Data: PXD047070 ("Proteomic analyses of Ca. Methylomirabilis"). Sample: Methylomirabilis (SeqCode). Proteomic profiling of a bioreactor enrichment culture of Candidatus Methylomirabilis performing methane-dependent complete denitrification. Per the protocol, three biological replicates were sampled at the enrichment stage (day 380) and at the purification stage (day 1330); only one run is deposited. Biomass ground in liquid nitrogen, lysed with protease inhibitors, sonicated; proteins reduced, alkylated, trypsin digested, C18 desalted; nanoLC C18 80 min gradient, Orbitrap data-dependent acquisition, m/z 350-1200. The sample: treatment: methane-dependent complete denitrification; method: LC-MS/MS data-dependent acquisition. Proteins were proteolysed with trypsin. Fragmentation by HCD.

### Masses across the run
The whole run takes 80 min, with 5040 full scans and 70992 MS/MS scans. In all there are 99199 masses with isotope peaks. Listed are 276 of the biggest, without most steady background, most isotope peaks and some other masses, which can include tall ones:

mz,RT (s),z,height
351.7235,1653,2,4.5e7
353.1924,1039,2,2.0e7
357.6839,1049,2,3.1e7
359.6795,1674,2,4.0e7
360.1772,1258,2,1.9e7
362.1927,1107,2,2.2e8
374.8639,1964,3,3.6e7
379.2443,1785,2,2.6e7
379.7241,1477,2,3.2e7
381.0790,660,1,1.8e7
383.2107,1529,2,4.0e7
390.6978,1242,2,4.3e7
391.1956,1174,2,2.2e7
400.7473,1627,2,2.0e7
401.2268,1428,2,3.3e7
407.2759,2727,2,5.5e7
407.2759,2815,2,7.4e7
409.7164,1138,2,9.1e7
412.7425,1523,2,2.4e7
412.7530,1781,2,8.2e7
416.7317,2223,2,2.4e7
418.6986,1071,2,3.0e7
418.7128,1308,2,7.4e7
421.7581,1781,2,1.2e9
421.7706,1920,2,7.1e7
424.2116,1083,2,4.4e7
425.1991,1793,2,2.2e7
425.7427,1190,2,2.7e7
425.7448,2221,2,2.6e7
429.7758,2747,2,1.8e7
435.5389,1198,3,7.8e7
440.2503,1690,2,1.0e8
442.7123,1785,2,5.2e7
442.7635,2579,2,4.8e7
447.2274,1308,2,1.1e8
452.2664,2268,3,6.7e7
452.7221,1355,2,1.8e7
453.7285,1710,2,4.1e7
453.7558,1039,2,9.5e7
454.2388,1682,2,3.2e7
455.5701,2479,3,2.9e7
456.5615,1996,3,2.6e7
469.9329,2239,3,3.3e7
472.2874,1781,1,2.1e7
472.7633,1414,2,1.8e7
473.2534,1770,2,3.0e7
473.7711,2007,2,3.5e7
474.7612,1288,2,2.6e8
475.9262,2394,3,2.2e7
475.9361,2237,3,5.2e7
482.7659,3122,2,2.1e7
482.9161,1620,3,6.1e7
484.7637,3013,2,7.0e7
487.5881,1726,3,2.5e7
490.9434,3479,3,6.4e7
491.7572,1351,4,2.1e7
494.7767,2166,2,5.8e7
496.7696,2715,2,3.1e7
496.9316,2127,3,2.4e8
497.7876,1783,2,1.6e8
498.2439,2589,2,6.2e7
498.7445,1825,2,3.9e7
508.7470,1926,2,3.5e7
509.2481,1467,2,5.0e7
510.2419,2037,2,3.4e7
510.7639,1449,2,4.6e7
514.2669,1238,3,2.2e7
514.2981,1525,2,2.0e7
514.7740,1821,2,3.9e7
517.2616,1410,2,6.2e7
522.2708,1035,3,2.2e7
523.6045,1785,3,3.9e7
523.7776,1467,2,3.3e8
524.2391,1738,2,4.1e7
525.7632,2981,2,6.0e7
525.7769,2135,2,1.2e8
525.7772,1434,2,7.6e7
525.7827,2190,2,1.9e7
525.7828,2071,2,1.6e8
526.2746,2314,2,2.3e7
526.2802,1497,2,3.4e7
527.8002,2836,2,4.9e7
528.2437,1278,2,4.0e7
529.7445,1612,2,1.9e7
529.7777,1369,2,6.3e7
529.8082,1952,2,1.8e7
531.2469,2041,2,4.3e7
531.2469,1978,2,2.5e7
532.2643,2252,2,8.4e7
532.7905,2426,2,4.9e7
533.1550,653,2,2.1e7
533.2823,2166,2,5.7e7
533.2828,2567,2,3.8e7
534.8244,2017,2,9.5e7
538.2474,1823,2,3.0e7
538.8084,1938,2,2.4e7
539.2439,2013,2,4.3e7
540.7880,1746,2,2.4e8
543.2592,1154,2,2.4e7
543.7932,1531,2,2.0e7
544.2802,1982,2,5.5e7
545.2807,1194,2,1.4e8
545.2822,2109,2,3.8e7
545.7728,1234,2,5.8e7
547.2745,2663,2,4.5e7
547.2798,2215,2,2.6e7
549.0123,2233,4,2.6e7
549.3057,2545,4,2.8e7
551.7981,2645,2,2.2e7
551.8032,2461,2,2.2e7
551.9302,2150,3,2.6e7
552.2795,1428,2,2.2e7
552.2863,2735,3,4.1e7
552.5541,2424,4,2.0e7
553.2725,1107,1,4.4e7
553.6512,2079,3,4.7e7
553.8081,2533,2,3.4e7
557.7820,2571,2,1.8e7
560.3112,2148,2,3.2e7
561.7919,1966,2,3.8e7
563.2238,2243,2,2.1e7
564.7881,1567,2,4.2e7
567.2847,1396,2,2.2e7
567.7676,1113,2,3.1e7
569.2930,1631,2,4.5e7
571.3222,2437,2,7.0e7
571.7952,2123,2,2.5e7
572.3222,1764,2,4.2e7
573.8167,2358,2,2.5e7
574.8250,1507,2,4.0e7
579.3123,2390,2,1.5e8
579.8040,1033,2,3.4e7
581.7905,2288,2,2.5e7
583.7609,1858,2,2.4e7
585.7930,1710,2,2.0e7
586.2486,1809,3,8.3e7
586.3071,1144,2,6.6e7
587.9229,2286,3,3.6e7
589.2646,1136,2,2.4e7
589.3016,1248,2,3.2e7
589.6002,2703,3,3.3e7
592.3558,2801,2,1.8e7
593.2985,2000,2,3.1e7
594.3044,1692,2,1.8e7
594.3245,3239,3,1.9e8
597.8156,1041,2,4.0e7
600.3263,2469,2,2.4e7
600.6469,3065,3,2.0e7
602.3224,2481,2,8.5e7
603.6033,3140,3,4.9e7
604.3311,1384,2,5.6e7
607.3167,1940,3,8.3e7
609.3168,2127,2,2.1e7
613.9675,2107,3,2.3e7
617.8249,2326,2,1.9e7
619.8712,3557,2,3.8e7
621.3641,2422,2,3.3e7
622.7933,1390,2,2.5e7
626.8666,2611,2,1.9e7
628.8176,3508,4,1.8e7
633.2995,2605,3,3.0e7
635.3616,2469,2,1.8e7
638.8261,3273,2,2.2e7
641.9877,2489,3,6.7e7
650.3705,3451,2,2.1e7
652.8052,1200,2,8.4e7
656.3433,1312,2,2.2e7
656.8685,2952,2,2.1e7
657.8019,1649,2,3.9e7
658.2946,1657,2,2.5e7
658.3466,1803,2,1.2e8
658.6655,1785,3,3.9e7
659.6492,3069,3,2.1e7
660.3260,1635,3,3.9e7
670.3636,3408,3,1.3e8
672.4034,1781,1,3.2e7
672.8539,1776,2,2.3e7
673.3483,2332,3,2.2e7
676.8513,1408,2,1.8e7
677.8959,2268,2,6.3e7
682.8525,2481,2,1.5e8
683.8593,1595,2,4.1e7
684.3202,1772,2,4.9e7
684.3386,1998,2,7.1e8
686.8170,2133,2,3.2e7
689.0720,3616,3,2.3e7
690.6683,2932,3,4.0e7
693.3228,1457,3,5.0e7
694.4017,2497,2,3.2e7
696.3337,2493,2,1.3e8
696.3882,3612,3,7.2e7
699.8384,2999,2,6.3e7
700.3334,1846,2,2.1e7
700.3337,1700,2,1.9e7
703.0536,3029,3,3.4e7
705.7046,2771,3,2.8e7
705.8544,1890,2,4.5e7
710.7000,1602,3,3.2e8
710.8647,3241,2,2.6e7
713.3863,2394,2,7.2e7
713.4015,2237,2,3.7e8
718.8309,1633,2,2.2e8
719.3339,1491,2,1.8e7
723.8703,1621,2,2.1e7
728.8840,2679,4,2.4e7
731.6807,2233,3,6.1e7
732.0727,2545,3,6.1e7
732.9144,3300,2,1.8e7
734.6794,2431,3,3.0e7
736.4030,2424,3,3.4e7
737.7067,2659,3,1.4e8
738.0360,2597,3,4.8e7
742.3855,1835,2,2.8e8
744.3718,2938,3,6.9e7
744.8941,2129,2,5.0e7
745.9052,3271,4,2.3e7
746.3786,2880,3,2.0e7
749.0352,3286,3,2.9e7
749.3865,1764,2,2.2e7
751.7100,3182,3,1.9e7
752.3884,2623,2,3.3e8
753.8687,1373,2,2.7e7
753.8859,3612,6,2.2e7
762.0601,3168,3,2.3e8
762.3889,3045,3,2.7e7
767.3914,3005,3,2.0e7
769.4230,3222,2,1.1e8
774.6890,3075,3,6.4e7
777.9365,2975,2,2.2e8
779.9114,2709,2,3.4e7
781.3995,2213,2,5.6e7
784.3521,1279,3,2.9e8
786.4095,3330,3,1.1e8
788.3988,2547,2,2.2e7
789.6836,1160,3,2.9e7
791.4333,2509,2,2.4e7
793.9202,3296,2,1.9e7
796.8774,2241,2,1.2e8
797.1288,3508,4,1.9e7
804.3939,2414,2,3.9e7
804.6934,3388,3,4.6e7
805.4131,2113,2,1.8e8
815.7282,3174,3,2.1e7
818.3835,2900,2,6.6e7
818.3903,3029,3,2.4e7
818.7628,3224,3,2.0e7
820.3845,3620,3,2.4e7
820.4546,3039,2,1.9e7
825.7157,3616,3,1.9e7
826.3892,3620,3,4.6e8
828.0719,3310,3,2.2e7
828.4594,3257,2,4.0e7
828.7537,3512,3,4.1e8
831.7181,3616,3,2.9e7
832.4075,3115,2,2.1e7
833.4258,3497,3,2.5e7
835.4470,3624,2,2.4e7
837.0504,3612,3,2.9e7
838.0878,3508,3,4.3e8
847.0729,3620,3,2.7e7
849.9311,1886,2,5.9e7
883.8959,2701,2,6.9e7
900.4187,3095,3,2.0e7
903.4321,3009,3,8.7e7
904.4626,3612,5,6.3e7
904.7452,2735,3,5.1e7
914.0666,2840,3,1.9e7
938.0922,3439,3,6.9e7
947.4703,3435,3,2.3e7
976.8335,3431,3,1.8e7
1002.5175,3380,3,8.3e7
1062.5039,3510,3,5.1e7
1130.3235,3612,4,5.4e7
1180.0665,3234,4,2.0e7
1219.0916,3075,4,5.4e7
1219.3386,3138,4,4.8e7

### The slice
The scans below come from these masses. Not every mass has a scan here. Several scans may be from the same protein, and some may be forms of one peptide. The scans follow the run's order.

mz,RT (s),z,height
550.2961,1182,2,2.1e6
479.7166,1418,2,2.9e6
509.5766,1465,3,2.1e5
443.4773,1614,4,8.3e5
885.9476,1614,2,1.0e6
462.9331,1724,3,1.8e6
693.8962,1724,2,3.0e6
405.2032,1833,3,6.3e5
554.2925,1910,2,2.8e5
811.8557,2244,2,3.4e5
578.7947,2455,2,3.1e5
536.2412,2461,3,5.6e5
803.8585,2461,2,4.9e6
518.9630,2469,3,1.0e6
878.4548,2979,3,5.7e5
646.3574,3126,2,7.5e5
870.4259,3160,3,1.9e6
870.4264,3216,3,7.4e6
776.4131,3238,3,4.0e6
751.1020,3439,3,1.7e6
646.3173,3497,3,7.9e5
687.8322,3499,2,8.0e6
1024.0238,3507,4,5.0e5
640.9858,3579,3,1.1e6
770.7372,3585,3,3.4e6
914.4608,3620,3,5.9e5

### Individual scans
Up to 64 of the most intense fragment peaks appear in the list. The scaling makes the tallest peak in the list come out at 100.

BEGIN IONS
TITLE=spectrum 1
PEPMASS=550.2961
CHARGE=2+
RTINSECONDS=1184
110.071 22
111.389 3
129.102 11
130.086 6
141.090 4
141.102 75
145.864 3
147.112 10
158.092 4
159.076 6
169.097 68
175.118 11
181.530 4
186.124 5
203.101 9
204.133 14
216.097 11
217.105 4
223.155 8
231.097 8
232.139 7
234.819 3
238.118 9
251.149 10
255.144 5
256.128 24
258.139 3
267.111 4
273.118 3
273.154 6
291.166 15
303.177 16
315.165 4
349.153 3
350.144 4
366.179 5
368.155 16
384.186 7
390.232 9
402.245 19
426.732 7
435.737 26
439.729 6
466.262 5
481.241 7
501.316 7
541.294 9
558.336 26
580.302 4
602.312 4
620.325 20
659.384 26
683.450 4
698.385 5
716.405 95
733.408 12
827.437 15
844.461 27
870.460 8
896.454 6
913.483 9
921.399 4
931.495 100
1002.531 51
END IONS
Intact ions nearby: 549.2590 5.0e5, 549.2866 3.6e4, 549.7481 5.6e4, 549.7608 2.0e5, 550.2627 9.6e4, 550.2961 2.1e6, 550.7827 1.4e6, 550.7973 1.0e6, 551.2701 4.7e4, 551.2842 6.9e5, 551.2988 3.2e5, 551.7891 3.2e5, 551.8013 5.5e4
Ranking:
- PASQGTGVVAGR (99%)
Source protein: Small ribosomal subunit protein uS5 (rpsE, D5MKI5, Methylomirabilis oxygeniifera)
Fragment assignments: 931.50: y10, 716.41: y8, 141.10: a2, 169.10: b2, 1002.53: y11, 844.46: y9, 558.34: y6, 659.38: y7, 256.13: b3, 402.25: y4, 303.18: y3, 827.44: y9-NH3, 175.12: y1, 216.10: internal SQ, 238.12: b3-H2O, 541.29: p-H2O++, 913.48: y10-H2O, 232.14: y2, 501.32: y5, 384.19: b4, 159.08: internal AS, 366.18: b4-H2O, 315.17: internal GTGV, 158.09: y1-NH3, 273.12: internal SQG

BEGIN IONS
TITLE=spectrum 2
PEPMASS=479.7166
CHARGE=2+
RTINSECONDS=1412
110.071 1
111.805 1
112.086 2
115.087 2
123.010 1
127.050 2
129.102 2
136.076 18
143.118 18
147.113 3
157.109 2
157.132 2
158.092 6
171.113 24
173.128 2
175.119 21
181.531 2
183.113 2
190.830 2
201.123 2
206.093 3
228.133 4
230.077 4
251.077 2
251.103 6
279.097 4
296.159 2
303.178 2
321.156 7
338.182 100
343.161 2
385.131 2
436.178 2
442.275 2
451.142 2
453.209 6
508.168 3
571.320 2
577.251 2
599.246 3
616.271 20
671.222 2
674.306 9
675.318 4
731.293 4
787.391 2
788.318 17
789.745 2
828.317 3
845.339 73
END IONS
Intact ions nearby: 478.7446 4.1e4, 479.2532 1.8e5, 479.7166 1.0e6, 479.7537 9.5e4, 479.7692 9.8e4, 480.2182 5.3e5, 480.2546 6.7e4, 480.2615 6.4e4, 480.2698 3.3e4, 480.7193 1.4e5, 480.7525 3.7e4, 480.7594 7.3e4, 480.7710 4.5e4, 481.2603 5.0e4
Ranking:
- LGGDYDYR (99%)
Source protein: Methane monooxygenase (MELA_02441, A0A564ZMG2, Candidatus Methylomirabilis)
Fragment assignments: 338.18: y2, 845.34: y7, 171.11: b2, 175.12: y1, 616.27: y4, 143.12: a2, 136.08: Imm-Y, 788.32: y6, 321.16: y2-NH3, 158.09: y1-NH3, 251.10: internal DY-CO, 453.21: y3, 731.29: y5, 279.10: internal DY, 228.13: b3, 230.08: internal GGD, 828.32: y7-NH3, 599.25: y4-NH3, 343.16: b4, 451.14: internal GDYD, 436.18: y3-NH3, 157.11: y1-H2O, 112.09: Imm-R-NH3

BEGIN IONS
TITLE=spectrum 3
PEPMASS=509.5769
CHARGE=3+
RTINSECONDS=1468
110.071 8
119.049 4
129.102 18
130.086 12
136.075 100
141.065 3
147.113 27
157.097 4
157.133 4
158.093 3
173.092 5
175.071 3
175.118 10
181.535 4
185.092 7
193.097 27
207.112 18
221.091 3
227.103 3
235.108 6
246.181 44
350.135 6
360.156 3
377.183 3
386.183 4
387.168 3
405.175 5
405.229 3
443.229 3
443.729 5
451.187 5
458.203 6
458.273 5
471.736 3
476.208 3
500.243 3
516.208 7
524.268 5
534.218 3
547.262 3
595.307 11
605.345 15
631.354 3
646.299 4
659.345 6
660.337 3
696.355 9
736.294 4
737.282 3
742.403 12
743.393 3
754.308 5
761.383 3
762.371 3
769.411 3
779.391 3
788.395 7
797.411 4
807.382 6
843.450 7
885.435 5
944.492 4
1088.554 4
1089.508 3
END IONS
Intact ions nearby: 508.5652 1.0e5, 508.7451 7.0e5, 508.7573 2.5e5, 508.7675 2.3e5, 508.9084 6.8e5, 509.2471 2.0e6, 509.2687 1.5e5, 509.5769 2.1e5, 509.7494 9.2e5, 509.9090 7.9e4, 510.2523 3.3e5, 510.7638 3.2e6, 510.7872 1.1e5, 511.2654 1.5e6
Ranking:
- YADSGSTTHSIVMR with an M+2 precursor (99%)
Source protein: Fructose-1,6-bisphosphatase (MELA_00884, A0A564ZGN8, Candidatus Methylomirabilis)
Fragment assignments: 136.08: Imm-Y, 207.11: a2, 605.35: y5, 742.40: y6, 175.12: y1, 110.07: Imm-H, 843.45: y7, 350.14: b3, 235.11: b2, 1088.55: y10, 944.49: y8, 405.23: y3, 158.09: y1-NH3

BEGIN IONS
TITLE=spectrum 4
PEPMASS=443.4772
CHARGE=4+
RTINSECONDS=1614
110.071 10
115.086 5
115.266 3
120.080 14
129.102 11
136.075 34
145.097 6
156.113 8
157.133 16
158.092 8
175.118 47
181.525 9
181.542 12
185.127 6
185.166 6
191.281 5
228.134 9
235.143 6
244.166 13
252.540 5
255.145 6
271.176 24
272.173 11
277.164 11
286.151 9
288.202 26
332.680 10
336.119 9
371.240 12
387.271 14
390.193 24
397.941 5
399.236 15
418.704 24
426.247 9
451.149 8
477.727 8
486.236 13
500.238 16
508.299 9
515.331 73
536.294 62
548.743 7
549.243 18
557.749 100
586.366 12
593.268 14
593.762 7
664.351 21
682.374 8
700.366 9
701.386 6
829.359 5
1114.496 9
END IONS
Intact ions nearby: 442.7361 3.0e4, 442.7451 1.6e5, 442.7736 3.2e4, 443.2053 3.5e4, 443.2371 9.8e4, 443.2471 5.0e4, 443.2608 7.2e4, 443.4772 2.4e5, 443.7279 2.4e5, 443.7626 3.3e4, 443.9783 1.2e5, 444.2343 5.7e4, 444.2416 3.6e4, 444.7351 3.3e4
Ranking:
- REIHQN[+0.9840]GYDAAAGVIR (99%)
Source protein: Putative Cytochrome c oxidase subunit I nitric oxide reductase-like (NorZ) (DAMO_2437, D5MIZ0, Methylomirabilis oxygeniifera)
Fragment assignments: 557.75: b9++, 515.33: y5, 536.29: b4, 175.12: y1, 136.08: Imm-Y, 288.20: y2, 271.18: y2-NH3, 390.19: b6++, 418.70: b7++, 664.35: b5, 500.24: b8++, 399.24: b3, 593.27: b10++, 387.27: y3, 371.24: a3, 586.37: y6, 110.07: Imm-H, 332.68: b5++, 336.12: internal N[+0.9840]GY, 508.30: a4, 228.13: internal AGV, 286.15: b2, 1114.50: b9, 451.15: internal N[+0.9840]GYD, 158.09: y1-NH3, 548.74: b9-H2O++

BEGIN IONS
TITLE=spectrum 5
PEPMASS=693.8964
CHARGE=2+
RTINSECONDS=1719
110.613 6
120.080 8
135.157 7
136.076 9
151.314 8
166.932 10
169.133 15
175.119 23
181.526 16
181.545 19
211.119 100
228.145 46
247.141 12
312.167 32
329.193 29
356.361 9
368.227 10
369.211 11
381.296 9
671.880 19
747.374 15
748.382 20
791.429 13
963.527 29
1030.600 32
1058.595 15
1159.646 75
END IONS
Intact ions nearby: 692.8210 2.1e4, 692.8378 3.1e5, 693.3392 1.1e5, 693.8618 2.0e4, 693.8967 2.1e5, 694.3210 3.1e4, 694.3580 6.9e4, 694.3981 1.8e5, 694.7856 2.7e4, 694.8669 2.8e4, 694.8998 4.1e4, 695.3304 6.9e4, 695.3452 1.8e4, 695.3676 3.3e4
Ranking:
- ARPVTAVYTVPGR (90%)
Source protein: Methane monooxygenase (MELA_02441, A0A564ZMG2, Candidatus Methylomirabilis)
Fragment assignments: 211.12: b2-NH3, 1159.65: y11, 228.15: b2, 1030.60: a10, 312.17: y3-NH3, 329.19: y3, 963.53: y9, 175.12: y1, 1058.60: b10, 369.21: internal PVTA, 136.08: Imm-Y

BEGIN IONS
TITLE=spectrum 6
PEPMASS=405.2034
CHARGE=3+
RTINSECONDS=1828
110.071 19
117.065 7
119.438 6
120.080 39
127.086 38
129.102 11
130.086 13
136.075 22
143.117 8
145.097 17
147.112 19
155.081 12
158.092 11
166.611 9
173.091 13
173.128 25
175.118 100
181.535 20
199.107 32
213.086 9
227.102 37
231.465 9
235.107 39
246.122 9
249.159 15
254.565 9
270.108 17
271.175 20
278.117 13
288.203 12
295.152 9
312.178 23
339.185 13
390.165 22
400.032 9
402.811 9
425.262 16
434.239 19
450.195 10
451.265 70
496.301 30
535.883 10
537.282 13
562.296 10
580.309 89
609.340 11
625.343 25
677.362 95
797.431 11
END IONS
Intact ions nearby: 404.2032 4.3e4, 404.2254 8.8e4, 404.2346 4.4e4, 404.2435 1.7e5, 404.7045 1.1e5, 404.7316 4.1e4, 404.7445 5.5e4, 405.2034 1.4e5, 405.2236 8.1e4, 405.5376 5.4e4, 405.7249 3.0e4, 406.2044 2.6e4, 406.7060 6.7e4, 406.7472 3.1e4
Ranking:
- GPDFTAEALHR (99%)
Source protein: Putative Cytochrome c oxidase subunit I nitric oxide reductase-like (NorZ) (DAMO_2437, D5MIZ0, Methylomirabilis oxygeniifera)
Fragment assignments: 175.12: y1, 120.08: Imm-F, 127.09: a2, 496.30: y4, 625.34: y5, 312.18: y2, 110.07: Imm-H, 270.11: b3, 425.26: y3, 155.08: b2, 797.43: y7, 158.09: y1-NH3, 295.15: y2-NH3

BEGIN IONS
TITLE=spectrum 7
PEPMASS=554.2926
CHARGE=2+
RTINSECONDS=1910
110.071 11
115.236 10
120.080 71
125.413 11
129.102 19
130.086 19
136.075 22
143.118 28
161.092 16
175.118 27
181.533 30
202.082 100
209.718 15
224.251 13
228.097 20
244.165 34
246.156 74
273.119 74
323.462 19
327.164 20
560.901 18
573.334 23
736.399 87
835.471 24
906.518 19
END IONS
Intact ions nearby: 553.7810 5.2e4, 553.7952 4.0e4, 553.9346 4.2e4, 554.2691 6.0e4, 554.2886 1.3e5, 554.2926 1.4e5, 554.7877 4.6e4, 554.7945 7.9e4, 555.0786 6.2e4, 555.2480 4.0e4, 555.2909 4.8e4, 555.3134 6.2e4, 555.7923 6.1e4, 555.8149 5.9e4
Ranking:
- SNAVYVIDAR (99%)
Source protein: 6-phosphogluconolactonase (pgl_1, A0A564ZGT7, Candidatus Methylomirabilis)
Fragment assignments: 202.08: b2, 736.40: y6, 246.16: y2, 273.12: b3, 175.12: y1, 835.47: y7, 573.33: y5, 136.08: Imm-Y

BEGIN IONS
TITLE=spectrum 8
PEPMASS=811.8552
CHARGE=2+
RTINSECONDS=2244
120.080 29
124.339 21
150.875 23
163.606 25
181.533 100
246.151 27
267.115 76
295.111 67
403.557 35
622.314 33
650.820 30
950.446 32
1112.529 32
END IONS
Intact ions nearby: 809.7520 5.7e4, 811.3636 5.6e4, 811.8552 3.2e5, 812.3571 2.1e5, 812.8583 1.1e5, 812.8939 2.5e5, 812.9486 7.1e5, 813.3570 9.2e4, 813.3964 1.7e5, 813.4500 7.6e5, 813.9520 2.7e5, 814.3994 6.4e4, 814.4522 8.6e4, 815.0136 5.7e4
Ranking:
- M[+15.9949]FTDPTYEEAFQK (90%)
Source protein: Putative Cytochrome c oxidase subunit I nitric oxide reductase-like (NorZ) (DAMO_2437, D5MIZ0, Methylomirabilis oxygeniifera)
Fragment assignments: 267.12: a2, 295.11: b2, 622.31: y5, 1112.53: y9, 120.08: Imm-F

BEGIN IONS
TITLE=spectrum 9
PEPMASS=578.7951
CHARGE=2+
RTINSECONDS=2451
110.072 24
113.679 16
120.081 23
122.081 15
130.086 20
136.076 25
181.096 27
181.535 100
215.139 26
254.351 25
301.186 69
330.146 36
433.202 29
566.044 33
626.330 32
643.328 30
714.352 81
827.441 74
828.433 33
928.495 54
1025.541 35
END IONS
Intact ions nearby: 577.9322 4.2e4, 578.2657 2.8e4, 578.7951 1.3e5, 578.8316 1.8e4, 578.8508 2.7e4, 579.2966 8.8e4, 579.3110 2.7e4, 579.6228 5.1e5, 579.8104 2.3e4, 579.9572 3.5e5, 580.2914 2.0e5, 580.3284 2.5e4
Ranking:
- MPTLAAYAYR (95%)
Source protein: Citrate synthase (gltA, D5ML43, Methylomirabilis oxygeniifera)
Fragment assignments: 714.35: y6, 827.44: y7, 928.50: y8, 330.15: b3, 1025.54: y9, 643.33: y5, 215.14: internal TL, 136.08: Imm-Y

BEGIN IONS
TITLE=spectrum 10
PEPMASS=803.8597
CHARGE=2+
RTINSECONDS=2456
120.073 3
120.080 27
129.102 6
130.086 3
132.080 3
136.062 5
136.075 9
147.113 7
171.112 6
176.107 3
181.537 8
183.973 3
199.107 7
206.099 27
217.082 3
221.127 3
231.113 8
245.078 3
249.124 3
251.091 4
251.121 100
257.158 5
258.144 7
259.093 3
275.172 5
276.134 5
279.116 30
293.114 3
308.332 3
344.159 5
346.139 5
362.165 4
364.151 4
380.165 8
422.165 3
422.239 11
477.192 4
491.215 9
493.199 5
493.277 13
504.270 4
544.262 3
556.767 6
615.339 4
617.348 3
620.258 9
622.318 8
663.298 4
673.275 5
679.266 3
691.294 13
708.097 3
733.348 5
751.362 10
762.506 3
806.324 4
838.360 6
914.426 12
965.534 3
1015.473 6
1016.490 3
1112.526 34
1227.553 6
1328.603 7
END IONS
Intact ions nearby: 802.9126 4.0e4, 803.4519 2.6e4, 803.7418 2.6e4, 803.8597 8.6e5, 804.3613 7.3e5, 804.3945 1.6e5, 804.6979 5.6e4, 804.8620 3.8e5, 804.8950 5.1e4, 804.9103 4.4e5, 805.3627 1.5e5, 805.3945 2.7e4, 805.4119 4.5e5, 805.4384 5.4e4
Compared with scan 8, this peptide measures about 15.99 Da lighter. The peaks in common include that scan's y5 and y9. Moved by the same mass: scan 8's b2 to 279.12.
Ranking:
- MFTDPTYEEAFQK (99%)
Source protein: Putative Cytochrome c oxidase subunit I nitric oxide reductase-like (NorZ) (DAMO_2437, D5MIZ0, Methylomirabilis oxygeniifera)
Fragment assignments: 251.12: a2, 1112.53: y9, 279.12: b2, 120.08: Imm-F, 691.29: internal PTYEEA, 493.28: y4, 914.43: y7, 422.24: y3, 751.36: y6, 136.08: Imm-Y, 620.26: internal PTYEE, 491.22: internal PTYE, 622.32: y5, 231.11: internal FT-H2O, 380.17: b3, 147.11: y1, 199.11: internal PT, 258.14: y2-NH3, 1328.60: y11, 129.10: y1-H2O, 1015.47: y8, 171.11: internal PT-CO, 1227.55: y10, 556.77: y9++, 733.35: y6-H2O, 275.17: y2, 276.13: internal FQ, 346.14: internal FTD-H2O, 364.15: internal FTD, 221.13: internal FT-CO, 217.08: internal TD, 130.09: y1-NH3, 249.12: internal FT, 293.11: internal YE, 259.09: internal EE

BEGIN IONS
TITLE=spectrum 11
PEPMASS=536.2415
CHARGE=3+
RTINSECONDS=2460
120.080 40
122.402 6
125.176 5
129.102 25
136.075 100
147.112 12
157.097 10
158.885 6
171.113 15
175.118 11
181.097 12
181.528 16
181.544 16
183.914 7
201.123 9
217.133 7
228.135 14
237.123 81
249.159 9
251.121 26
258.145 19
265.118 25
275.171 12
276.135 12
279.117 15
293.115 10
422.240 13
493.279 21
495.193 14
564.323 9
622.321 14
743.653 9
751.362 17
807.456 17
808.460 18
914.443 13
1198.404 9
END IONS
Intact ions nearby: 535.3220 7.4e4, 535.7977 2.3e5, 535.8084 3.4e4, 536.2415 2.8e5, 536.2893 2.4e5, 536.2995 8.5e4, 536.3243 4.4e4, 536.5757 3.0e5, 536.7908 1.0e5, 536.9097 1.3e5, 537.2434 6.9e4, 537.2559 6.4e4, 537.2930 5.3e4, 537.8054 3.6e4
The same neutral mass as scan 10, in a different charge state and at about the same time. Shared peaks include scan 10's b2, y1, y2, y3, y4, y5 and y6.
Ranking:
- MFTDPTYEEAFQK (99%)
Source protein: Putative Cytochrome c oxidase subunit I nitric oxide reductase-like (NorZ) (DAMO_2437, D5MIZ0, Methylomirabilis oxygeniifera)
Fragment assignments: 136.08: Imm-Y, 237.12: internal TY-CO, 120.08: Imm-F, 251.12: a2, 129.10: y1-H2O, 265.12: internal TY, 493.28: y4, 258.15: y2-NH3, 751.36: y6, 279.12: b2, 495.19: b4, 622.32: y5, 422.24: y3, 276.14: internal FQ, 147.11: y1, 275.17: y2, 293.12: internal YE

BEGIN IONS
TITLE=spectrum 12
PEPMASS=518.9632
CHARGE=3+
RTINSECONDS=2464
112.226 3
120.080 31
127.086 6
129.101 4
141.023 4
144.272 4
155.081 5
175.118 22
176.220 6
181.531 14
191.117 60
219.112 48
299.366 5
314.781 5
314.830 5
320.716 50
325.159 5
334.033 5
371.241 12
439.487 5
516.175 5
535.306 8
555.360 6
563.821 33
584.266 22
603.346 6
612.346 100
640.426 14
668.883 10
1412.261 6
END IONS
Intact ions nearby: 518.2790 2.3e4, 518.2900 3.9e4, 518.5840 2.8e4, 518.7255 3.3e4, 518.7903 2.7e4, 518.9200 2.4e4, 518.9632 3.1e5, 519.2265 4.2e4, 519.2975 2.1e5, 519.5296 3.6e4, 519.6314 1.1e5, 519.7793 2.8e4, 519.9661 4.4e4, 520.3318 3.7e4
Ranking:
- AFLPGSQVDLRPVR (99%)
Source protein: Small ribosomal subunit protein bS1 (rpsA, D5MFA1, Methylomirabilis oxygeniifera)
Fragment assignments: 612.35: y11++, 191.12: a2, 320.72: y5++, 219.11: b2, 563.82: y10++, 120.08: Imm-F, 175.12: y1, 584.27: internal PGSQVD, 640.43: y5, 371.24: y3, 668.88: y12++, 535.31: y9++, 603.35: y11-H2O++, 127.09: internal PG-CO, 155.08: internal PG

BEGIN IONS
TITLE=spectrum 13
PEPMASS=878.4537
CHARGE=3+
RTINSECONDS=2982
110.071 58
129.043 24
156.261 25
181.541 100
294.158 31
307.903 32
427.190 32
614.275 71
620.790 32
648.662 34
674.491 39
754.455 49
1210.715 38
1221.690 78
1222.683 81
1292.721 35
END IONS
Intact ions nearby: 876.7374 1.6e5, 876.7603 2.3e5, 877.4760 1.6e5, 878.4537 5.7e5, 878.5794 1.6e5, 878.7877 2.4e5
Ranking:
- FSGATHGMMIGHIAPEAAVGGPIAALR with an M+1 precursor (60%)
Source protein: Dihydroxy-acid dehydratase (ilvD, A0A564ZKU8, Candidatus Methylomirabilis), if the peptide is right
Fragment assignments: 1222.68: y13 iso1, 1221.69: y13, 614.28: b12++, 110.07: Imm-H, 754.46: y8, 1292.72: y14

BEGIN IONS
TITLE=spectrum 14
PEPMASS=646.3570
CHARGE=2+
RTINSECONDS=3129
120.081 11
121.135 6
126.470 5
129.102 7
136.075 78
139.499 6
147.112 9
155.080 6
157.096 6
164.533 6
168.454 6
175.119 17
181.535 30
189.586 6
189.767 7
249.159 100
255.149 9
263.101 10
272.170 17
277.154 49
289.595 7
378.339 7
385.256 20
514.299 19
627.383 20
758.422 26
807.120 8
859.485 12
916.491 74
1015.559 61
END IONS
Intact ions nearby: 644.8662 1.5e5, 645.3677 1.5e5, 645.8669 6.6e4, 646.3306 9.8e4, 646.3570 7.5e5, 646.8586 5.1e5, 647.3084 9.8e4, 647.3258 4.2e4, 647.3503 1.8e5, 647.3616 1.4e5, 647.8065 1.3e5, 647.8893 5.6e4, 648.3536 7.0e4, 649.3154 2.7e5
Ranking:
- YLVGTMIELPR (99%)
Source protein: Pyruvate, phosphate dikinase (ppdK, D5MG44, Methylomirabilis oxygeniifera)
Fragment assignments: 249.16: a2, 136.08: Imm-Y, 916.49: y8, 1015.56: y9, 277.15: b2, 758.42: y6, 385.26: y3, 627.38: y5, 514.30: y4, 272.17: y2, 175.12: y1, 129.10: internal VG-CO, 157.10: internal VG

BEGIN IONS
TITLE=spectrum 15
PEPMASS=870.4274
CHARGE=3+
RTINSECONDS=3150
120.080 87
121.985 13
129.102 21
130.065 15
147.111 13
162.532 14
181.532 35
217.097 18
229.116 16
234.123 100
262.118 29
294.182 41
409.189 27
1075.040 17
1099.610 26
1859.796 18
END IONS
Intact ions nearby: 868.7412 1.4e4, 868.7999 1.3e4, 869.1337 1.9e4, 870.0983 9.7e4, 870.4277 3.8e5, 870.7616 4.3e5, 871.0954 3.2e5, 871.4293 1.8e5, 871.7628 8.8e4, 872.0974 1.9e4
Ranking:
- NFFGVSNN[+0.9840]TQGELTHQGIAEAVFK (25%)
- NFFGVSN[+0.9840]NTQGELTHQGIAEAVFK (25%)
- NFFGVSNNTQ[+0.9840]GELTHQGIAEAVFK (5%)
Source protein: Phosphate-selective porin O and P (DAMO_2442, D5MJC9, Methylomirabilis oxygeniifera), if the peptide is right
Fragment assignments, assuming the first: 234.12: a2, 120.08: Imm-F, 294.18: y2, 262.12: b2, 409.19: b3, 1099.61: y10, 129.10: y1-H2O, 147.11: y1

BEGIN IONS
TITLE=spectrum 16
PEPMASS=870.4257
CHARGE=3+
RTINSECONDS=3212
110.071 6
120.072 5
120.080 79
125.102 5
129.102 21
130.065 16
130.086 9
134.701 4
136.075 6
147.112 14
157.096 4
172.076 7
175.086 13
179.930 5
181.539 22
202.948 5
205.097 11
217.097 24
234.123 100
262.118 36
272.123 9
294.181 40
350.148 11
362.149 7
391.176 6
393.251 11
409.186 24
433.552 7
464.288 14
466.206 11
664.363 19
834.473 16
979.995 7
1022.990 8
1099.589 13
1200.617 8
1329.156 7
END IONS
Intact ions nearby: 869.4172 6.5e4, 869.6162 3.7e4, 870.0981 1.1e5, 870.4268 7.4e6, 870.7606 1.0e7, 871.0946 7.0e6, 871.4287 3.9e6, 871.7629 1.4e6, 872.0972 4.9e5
Ranking:
- NFFGVSN[+0.9840]NTQGELTHQGIAEAVFK (40%)
- NFFGVSNN[+0.9840]TQGELTHQGIAEAVFK (40%)
- NFFGVSNNTQ[+0.9840]GELTHQGIAEAVFK (10%)
Source protein: Phosphate-selective porin O and P (DAMO_2442, D5MJC9, Methylomirabilis oxygeniifera)
Fragment assignments, assuming the first: 234.12: a2, 120.08: Imm-F, 294.18: y2, 262.12: b2, 409.19: b3, 129.10: y1-H2O, 664.36: y6, 834.47: y8, 464.29: y4, 147.11: y1, 1099.59: y10, 393.25: y3, 205.10: internal FG, 466.21: b4, 272.12: internal AEA, 130.09: y1-NH3, 1200.62: y11, 1022.99: y19++, 391.18: b3-H2O, 110.07: Imm-H, 157.10: internal GV

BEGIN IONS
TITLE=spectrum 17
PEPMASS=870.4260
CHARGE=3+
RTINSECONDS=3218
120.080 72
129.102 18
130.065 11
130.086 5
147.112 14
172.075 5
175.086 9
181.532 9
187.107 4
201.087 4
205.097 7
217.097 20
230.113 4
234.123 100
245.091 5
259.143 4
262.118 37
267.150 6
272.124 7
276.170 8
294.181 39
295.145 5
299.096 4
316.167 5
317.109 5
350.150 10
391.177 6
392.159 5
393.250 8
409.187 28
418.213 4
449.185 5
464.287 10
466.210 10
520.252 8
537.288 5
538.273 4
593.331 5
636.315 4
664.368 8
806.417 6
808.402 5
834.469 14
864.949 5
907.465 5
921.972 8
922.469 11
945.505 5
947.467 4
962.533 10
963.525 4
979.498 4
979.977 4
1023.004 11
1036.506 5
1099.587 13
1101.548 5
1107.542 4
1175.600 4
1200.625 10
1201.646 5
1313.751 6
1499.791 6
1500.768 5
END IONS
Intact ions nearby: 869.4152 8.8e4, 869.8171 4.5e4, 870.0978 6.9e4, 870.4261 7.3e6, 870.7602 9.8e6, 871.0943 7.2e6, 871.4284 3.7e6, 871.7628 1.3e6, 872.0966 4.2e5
Ranking:
- NFFGVSN[+0.9840]NTQGELTHQGIAEAVFK (65%)
- NFFGVSNN[+0.9840]TQGELTHQGIAEAVFK (35%)
Source protein: Phosphate-selective porin O and P (DAMO_2442, D5MJC9, Methylomirabilis oxygeniifera)
Fragment assignments, assuming the first: 234.12: a2, 120.08: Imm-F, 294.18: y2, 262.12: b2, 409.19: b3, 129.10: y1-H2O, 147.11: y1, 834.47: y8, 1099.59: y10, 1023.00: y19++, 922.47: y17++ iso1, 962.53: y9, 466.21: b4, 464.29: y4, 921.97: y17++, 393.25: y3, 664.37: y6, 276.17: y2-H2O, 205.10: internal FG, 272.12: internal AEA, 1499.79: y14, 267.15: internal FF-CO, 391.18: b3-H2O, 317.11: internal SN[+0.9840]N, 392.16: b3-NH3, 295.15: internal FF, 945.51: y9-NH3, 449.19: b4-NH3, 130.09: y1-NH3, 593.33: y5, 245.09: b2-NH3, 864.95: y16++, 230.11: internal TQ, 187.11: internal VS, 201.09: internal AE

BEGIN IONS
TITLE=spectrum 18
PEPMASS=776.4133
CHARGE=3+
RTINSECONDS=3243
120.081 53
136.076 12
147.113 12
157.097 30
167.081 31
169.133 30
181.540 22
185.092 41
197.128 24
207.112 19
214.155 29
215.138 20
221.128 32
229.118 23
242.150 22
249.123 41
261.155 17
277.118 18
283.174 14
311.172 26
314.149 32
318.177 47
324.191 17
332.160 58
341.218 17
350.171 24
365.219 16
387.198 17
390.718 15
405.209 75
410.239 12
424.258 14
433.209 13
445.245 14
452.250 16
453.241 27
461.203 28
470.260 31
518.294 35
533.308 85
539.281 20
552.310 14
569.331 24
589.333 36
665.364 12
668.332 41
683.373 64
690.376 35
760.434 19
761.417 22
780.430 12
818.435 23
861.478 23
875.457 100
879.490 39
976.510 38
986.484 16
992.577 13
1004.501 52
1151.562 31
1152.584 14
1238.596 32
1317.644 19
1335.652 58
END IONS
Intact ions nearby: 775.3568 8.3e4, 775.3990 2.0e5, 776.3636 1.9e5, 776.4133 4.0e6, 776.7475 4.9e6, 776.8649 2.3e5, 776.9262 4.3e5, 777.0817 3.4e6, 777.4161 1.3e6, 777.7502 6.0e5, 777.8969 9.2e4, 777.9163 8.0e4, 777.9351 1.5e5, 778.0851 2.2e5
Ranking:
- QIVEVGGPVIPSFEGGATALSGGGK (99%)
Source protein: Methane monooxygenase (MELA_02441, A0A564ZMG2, Candidatus Methylomirabilis)
Fragment assignments: 875.46: y11, 405.21: y5, 683.37: b7, 332.16: internal PSF, 1335.65: y15, 120.08: Imm-F, 1004.50: y12, 318.18: y4, 249.12: internal FE-CO, 668.33: y15++, 185.09: internal PS, 879.49: b9, 589.33: y7, 690.38: y8, 518.29: y6, 314.15: internal PSF-H2O, 1238.60: y14, 470.26: b4, 167.08: internal PS-H2O, 1151.56: y13, 169.13: internal PV-CO, 157.10: internal VG, 214.16: a2, 461.20: internal PSFE, 453.24: b4-NH3, 311.17: internal VGGP, 197.13: internal PV, 569.33: b5, 818.44: y10, 229.12: internal VE, 861.48: b9-H2O, 761.42: y9, 242.15: b2, 1317.64: y15-H2O, 277.12: internal FE, 324.19: b3-NH3, 261.16: y3, 387.20: y5-H2O, 341.22: b3, 986.48: y12-H2O, 452.25: b4-H2O, 445.25: internal IPSF, 552.31: b5-NH3, 992.58: b10, 665.36: b7-H2O, 147.11: y1, 780.43: b8

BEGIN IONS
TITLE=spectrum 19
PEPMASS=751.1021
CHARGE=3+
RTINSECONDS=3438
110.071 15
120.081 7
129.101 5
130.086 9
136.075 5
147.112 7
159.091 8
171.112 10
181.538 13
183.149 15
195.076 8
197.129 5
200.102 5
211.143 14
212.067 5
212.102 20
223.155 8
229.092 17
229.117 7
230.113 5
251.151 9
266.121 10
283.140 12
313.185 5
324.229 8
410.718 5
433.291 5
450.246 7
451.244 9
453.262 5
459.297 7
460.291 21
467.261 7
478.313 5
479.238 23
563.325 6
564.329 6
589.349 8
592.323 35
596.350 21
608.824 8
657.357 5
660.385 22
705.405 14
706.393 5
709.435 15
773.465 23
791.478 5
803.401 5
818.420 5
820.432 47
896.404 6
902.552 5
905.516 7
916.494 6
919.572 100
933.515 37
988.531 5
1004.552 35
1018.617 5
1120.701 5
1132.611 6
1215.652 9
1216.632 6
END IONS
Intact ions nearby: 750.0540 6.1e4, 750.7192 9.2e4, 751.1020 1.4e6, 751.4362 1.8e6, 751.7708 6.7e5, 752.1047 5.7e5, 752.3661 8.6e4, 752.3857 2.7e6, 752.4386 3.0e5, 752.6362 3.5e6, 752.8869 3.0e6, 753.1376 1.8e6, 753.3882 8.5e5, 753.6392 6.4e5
Ranking: no reliable match

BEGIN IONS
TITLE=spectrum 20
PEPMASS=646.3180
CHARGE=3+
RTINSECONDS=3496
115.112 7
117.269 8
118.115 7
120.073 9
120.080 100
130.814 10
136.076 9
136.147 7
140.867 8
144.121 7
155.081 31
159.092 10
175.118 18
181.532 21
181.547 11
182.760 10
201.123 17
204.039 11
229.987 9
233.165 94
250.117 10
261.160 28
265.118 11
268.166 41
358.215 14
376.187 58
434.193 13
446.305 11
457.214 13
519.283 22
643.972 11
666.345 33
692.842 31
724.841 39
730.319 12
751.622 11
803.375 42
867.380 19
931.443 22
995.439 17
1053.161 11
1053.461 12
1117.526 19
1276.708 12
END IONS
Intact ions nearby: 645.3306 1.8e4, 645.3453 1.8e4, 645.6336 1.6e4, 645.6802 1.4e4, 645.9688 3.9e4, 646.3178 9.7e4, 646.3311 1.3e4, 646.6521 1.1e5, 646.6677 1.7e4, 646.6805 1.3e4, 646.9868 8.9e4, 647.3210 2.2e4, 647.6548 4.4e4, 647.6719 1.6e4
Ranking:
- FIDLPGLWQHFSM[+15.9949]SSR (90%)
Source protein: Glutamine synthetase (glnA, A0A564ZKI3, Candidatus Methylomirabilis)
Fragment assignments: 120.08: Imm-F, 233.17: a2, 376.19: b3, 803.38: y7-CH4SO, 268.17: internal LPG, 724.84: y12++, 692.84: y12-CH4SO++, 155.08: internal PG, 261.16: b2, 931.44: y8-CH4SO, 867.38: y7, 175.12: y1, 995.44: y8, 434.19: y7++, 730.32: y6, 159.09: Imm-W

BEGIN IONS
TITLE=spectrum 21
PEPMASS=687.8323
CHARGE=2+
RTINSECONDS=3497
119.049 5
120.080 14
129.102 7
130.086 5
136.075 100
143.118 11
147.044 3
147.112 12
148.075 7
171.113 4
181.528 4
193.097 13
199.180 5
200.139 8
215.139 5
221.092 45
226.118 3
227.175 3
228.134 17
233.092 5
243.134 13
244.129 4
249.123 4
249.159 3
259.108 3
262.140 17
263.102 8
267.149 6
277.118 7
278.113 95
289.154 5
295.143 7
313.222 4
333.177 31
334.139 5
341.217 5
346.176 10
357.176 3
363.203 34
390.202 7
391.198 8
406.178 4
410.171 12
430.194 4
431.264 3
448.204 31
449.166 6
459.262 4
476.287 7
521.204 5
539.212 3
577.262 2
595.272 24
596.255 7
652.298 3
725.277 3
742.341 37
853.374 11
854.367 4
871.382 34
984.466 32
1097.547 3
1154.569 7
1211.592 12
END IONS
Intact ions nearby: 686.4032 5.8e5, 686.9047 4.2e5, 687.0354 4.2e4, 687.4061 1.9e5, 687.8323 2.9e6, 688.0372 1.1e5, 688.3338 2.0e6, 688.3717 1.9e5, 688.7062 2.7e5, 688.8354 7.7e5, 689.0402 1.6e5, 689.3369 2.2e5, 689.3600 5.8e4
Ranking:
- YGGLLEFFDADK (99%)
Source protein: Methane monooxygenase (MELA_02441, A0A564ZMG2, Candidatus Methylomirabilis)
Fragment assignments: 136.08: Imm-Y, 278.11: b3, 221.09: b2, 742.34: y6, 363.20: a4, 871.38: y7, 984.47: y8, 333.18: y3, 448.20: y4, 595.27: y5, 228.13: internal GGL, 262.14: y2, 120.08: Imm-F, 243.13: internal LE, 193.10: a2, 410.17: internal FFD, 1211.59: y11, 147.11: y1, 853.37: y7-H2O, 143.12: internal GL-CO, 263.10: internal FD, 391.20: b4, 1154.57: y10, 277.12: internal EF, 129.10: y1-H2O, 390.20: internal LEF, 295.14: internal FF, 449.17: internal FDAD, 267.15: internal FF-CO, 130.09: y1-NH3, 199.18: internal LL-CO, 215.14: internal LE-CO, 341.22: internal GGLL, 334.14: internal FDA, 249.12: internal EF-CO, 244.13: y2-H2O, 171.11: internal GL, 430.19: y4-H2O, 539.21: internal EFFD, 227.18: internal LL, 1097.55: y9, 259.11: internal EF-H2O, 577.26: y5-H2O

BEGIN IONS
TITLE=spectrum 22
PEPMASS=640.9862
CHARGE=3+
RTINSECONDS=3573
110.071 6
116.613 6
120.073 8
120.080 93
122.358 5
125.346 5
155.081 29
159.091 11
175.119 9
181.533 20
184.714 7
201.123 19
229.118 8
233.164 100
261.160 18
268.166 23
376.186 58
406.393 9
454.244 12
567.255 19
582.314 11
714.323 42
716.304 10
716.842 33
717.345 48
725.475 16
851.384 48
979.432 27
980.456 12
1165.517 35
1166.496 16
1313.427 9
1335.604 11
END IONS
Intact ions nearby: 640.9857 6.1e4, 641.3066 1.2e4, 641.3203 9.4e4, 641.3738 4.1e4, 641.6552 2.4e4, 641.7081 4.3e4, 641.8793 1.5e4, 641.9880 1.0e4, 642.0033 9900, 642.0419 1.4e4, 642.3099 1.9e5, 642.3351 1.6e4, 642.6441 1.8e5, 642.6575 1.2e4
Compared with scan 20, the neutral mass is about 16.00 Da lighter. Recurring here: that scan's b2, b3 and y1. Moved by the same mass, divided by the ion's charge: scan 20's y6 to 714.32, y7 to 851.38, y8 to 979.43, y12++ to 716.84.
Ranking:
- FIDLPGLWQHFSMSSR (99%)
Source protein: Glutamine synthetase (glnA, A0A564ZKI3, Candidatus Methylomirabilis)
Fragment assignments: 233.16: a2, 120.08: Imm-F, 376.19: b3, 851.38: y7, 717.35: y12++ iso1, 714.32: y6, 1165.52: y9, 716.84: y12++, 155.08: internal PG, 979.43: y8, 268.17: internal LPG, 567.26: y5, 201.12: internal ID-CO, 261.16: b2, 454.24: internal PGLW, 159.09: Imm-W, 175.12: y1, 229.12: internal ID, 110.07: Imm-H

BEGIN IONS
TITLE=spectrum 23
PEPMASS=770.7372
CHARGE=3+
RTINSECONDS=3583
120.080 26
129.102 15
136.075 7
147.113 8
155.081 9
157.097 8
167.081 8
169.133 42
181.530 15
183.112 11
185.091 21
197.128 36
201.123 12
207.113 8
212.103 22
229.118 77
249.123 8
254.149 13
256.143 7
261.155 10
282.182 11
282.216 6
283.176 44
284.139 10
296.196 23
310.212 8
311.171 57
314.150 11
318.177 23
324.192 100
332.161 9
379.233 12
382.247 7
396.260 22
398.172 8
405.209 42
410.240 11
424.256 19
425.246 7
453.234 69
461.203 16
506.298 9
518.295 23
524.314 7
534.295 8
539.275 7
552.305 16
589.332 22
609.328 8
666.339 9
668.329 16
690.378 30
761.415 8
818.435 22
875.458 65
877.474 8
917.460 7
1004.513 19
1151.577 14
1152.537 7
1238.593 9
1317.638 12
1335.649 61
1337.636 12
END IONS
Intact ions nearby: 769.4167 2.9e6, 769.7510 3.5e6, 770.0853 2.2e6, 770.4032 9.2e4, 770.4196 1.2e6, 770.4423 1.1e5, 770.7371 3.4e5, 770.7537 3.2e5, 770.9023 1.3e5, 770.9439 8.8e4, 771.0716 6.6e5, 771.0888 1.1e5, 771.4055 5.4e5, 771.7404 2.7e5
Relative to scan 18, this peptide measures about 17.03 Da lighter. Shared peaks include scan 18's y9, y10, y11, y12, y13, y14, y15 and y15++. Moved by the same mass: that scan's b3 to 324.19, b4 to 453.23, b5 to 552.31, b7 to 666.34.
Ranking:
- [-17.0265]-QIVEVGGPVIPSFEGGATALSGGGK (99%)
Source protein: Methane monooxygenase (MELA_02441, A0A564ZMG2, Candidatus Methylomirabilis)
Fragment assignments: 324.19: b3, 229.12: internal VE, 453.23: b4, 875.46: y11, 1335.65: y15, 311.17: internal VGGP, 405.21: y5, 197.13: a2, 690.38: y8, 120.08: Imm-F, 296.20: a3, 518.30: y6, 318.18: y4, 818.44: y10, 589.33: y7, 212.10: internal GGP, 185.09: internal PS, 1004.51: y12, 668.33: y15++, 552.31: b5, 461.20: internal PSFE, 129.10: y1-H2O, 1151.58: y13, 254.15: internal GPV, 1317.64: y15-H2O, 201.12: internal LS, 183.11: internal LS-H2O, 314.15: internal PSF-H2O, 261.16: y3, 666.34: b7, 332.16: internal PSF, 1238.59: y14, 155.08: internal GP, 167.08: internal PS-H2O, 609.33: b6, 534.30: b5-H2O, 761.42: y9, 310.21: internal PVI, 147.11: y1, 207.11: b2-H2O, 157.10: internal VG

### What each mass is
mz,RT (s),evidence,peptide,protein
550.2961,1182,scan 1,PASQGTGVVAGR,rpsE
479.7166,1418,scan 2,LGGDYDYR,Methane monooxygenase (A0A564ZMG2)
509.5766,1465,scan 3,YADSGSTTHSIVMR with an M+2 precursor,"Fructose-1,6-bisphosphatase (A0A564ZGN8)"
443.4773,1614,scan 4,REIHQN[+0.9840]GYDAAAGVIR,Putative Cytochrome c oxidase subunit I nitric oxide reductase-like (NorZ) (D5MIZ0)
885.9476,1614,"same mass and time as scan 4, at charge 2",REIHQN[+0.9840]GYDAAAGVIR,Putative Cytochrome c oxidase subunit I nitric oxide reductase-like (NorZ) (D5MIZ0)
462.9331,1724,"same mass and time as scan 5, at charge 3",ARPVTAVYTVPGR,Methane monooxygenase (A0A564ZMG2)
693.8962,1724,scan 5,ARPVTAVYTVPGR,Methane monooxygenase (A0A564ZMG2)
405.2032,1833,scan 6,GPDFTAEALHR,Putative Cytochrome c oxidase subunit I nitric oxide reductase-like (NorZ) (D5MIZ0)
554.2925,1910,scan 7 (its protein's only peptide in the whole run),SNAVYVIDAR,6-phosphogluconolactonase (A0A564ZGT7) (rests on one peptide)
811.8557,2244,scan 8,M[+15.9949]FTDPTYEEAFQK,Putative Cytochrome c oxidase subunit I nitric oxide reductase-like (NorZ) (D5MIZ0)
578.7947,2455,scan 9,MPTLAAYAYR,gltA
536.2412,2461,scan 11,MFTDPTYEEAFQK,Putative Cytochrome c oxidase subunit I nitric oxide reductase-like (NorZ) (D5MIZ0)
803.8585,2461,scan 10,MFTDPTYEEAFQK,Putative Cytochrome c oxidase subunit I nitric oxide reductase-like (NorZ) (D5MIZ0)
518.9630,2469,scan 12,AFLPGSQVDLRPVR,rpsA
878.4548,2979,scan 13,FSGATHGMMIGHIAPEAAVGGPIAALR with an M+1 precursor (uncertain),"ilvD, if the peptide is right"
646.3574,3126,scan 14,YLVGTMIELPR,ppdK
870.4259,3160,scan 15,NFFGVSNN[+0.9840]TQGELTHQGIAEAVFK (only a guess),"Phosphate-selective porin O and P (D5MJC9), if the peptide is right"
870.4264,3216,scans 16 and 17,NFFGVSN[+0.9840]NTQGELTHQGIAEAVFK (site uncertain),Phosphate-selective porin O and P (D5MJC9)
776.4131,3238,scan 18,QIVEVGGPVIPSFEGGATALSGGGK,Methane monooxygenase (A0A564ZMG2)
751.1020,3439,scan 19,unknown,-
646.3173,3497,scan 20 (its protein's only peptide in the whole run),FIDLPGLWQHFSM[+15.9949]SSR,glnA (rests on one peptide)
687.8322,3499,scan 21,YGGLLEFFDADK,Methane monooxygenase (A0A564ZMG2)
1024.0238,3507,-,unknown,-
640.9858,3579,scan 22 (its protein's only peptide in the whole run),FIDLPGLWQHFSMSSR,glnA (rests on one peptide)
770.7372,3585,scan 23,[-17.0265]-QIVEVGGPVIPSFEGGATALSGGGK,Methane monooxygenase (A0A564ZMG2)
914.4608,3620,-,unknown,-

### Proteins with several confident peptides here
- Scans 2, 5, 18, 21 and 23: 4 peptides of Methane monooxygenase (MELA_02441, A0A564ZMG2, Candidatus Methylomirabilis). These scans cover residues 112-119, 283-295, 377-388 and 391-415 of its 423 residues.
- Scans 4, 6, 8, 10 and 11: 3 peptides of Putative Cytochrome c oxidase subunit I nitric oxide reductase-like (NorZ) (DAMO_2437, D5MIZ0, Methylomirabilis oxygeniifera). These scans cover residues 100-110, 145-160 and 179-191 of its 810 residues.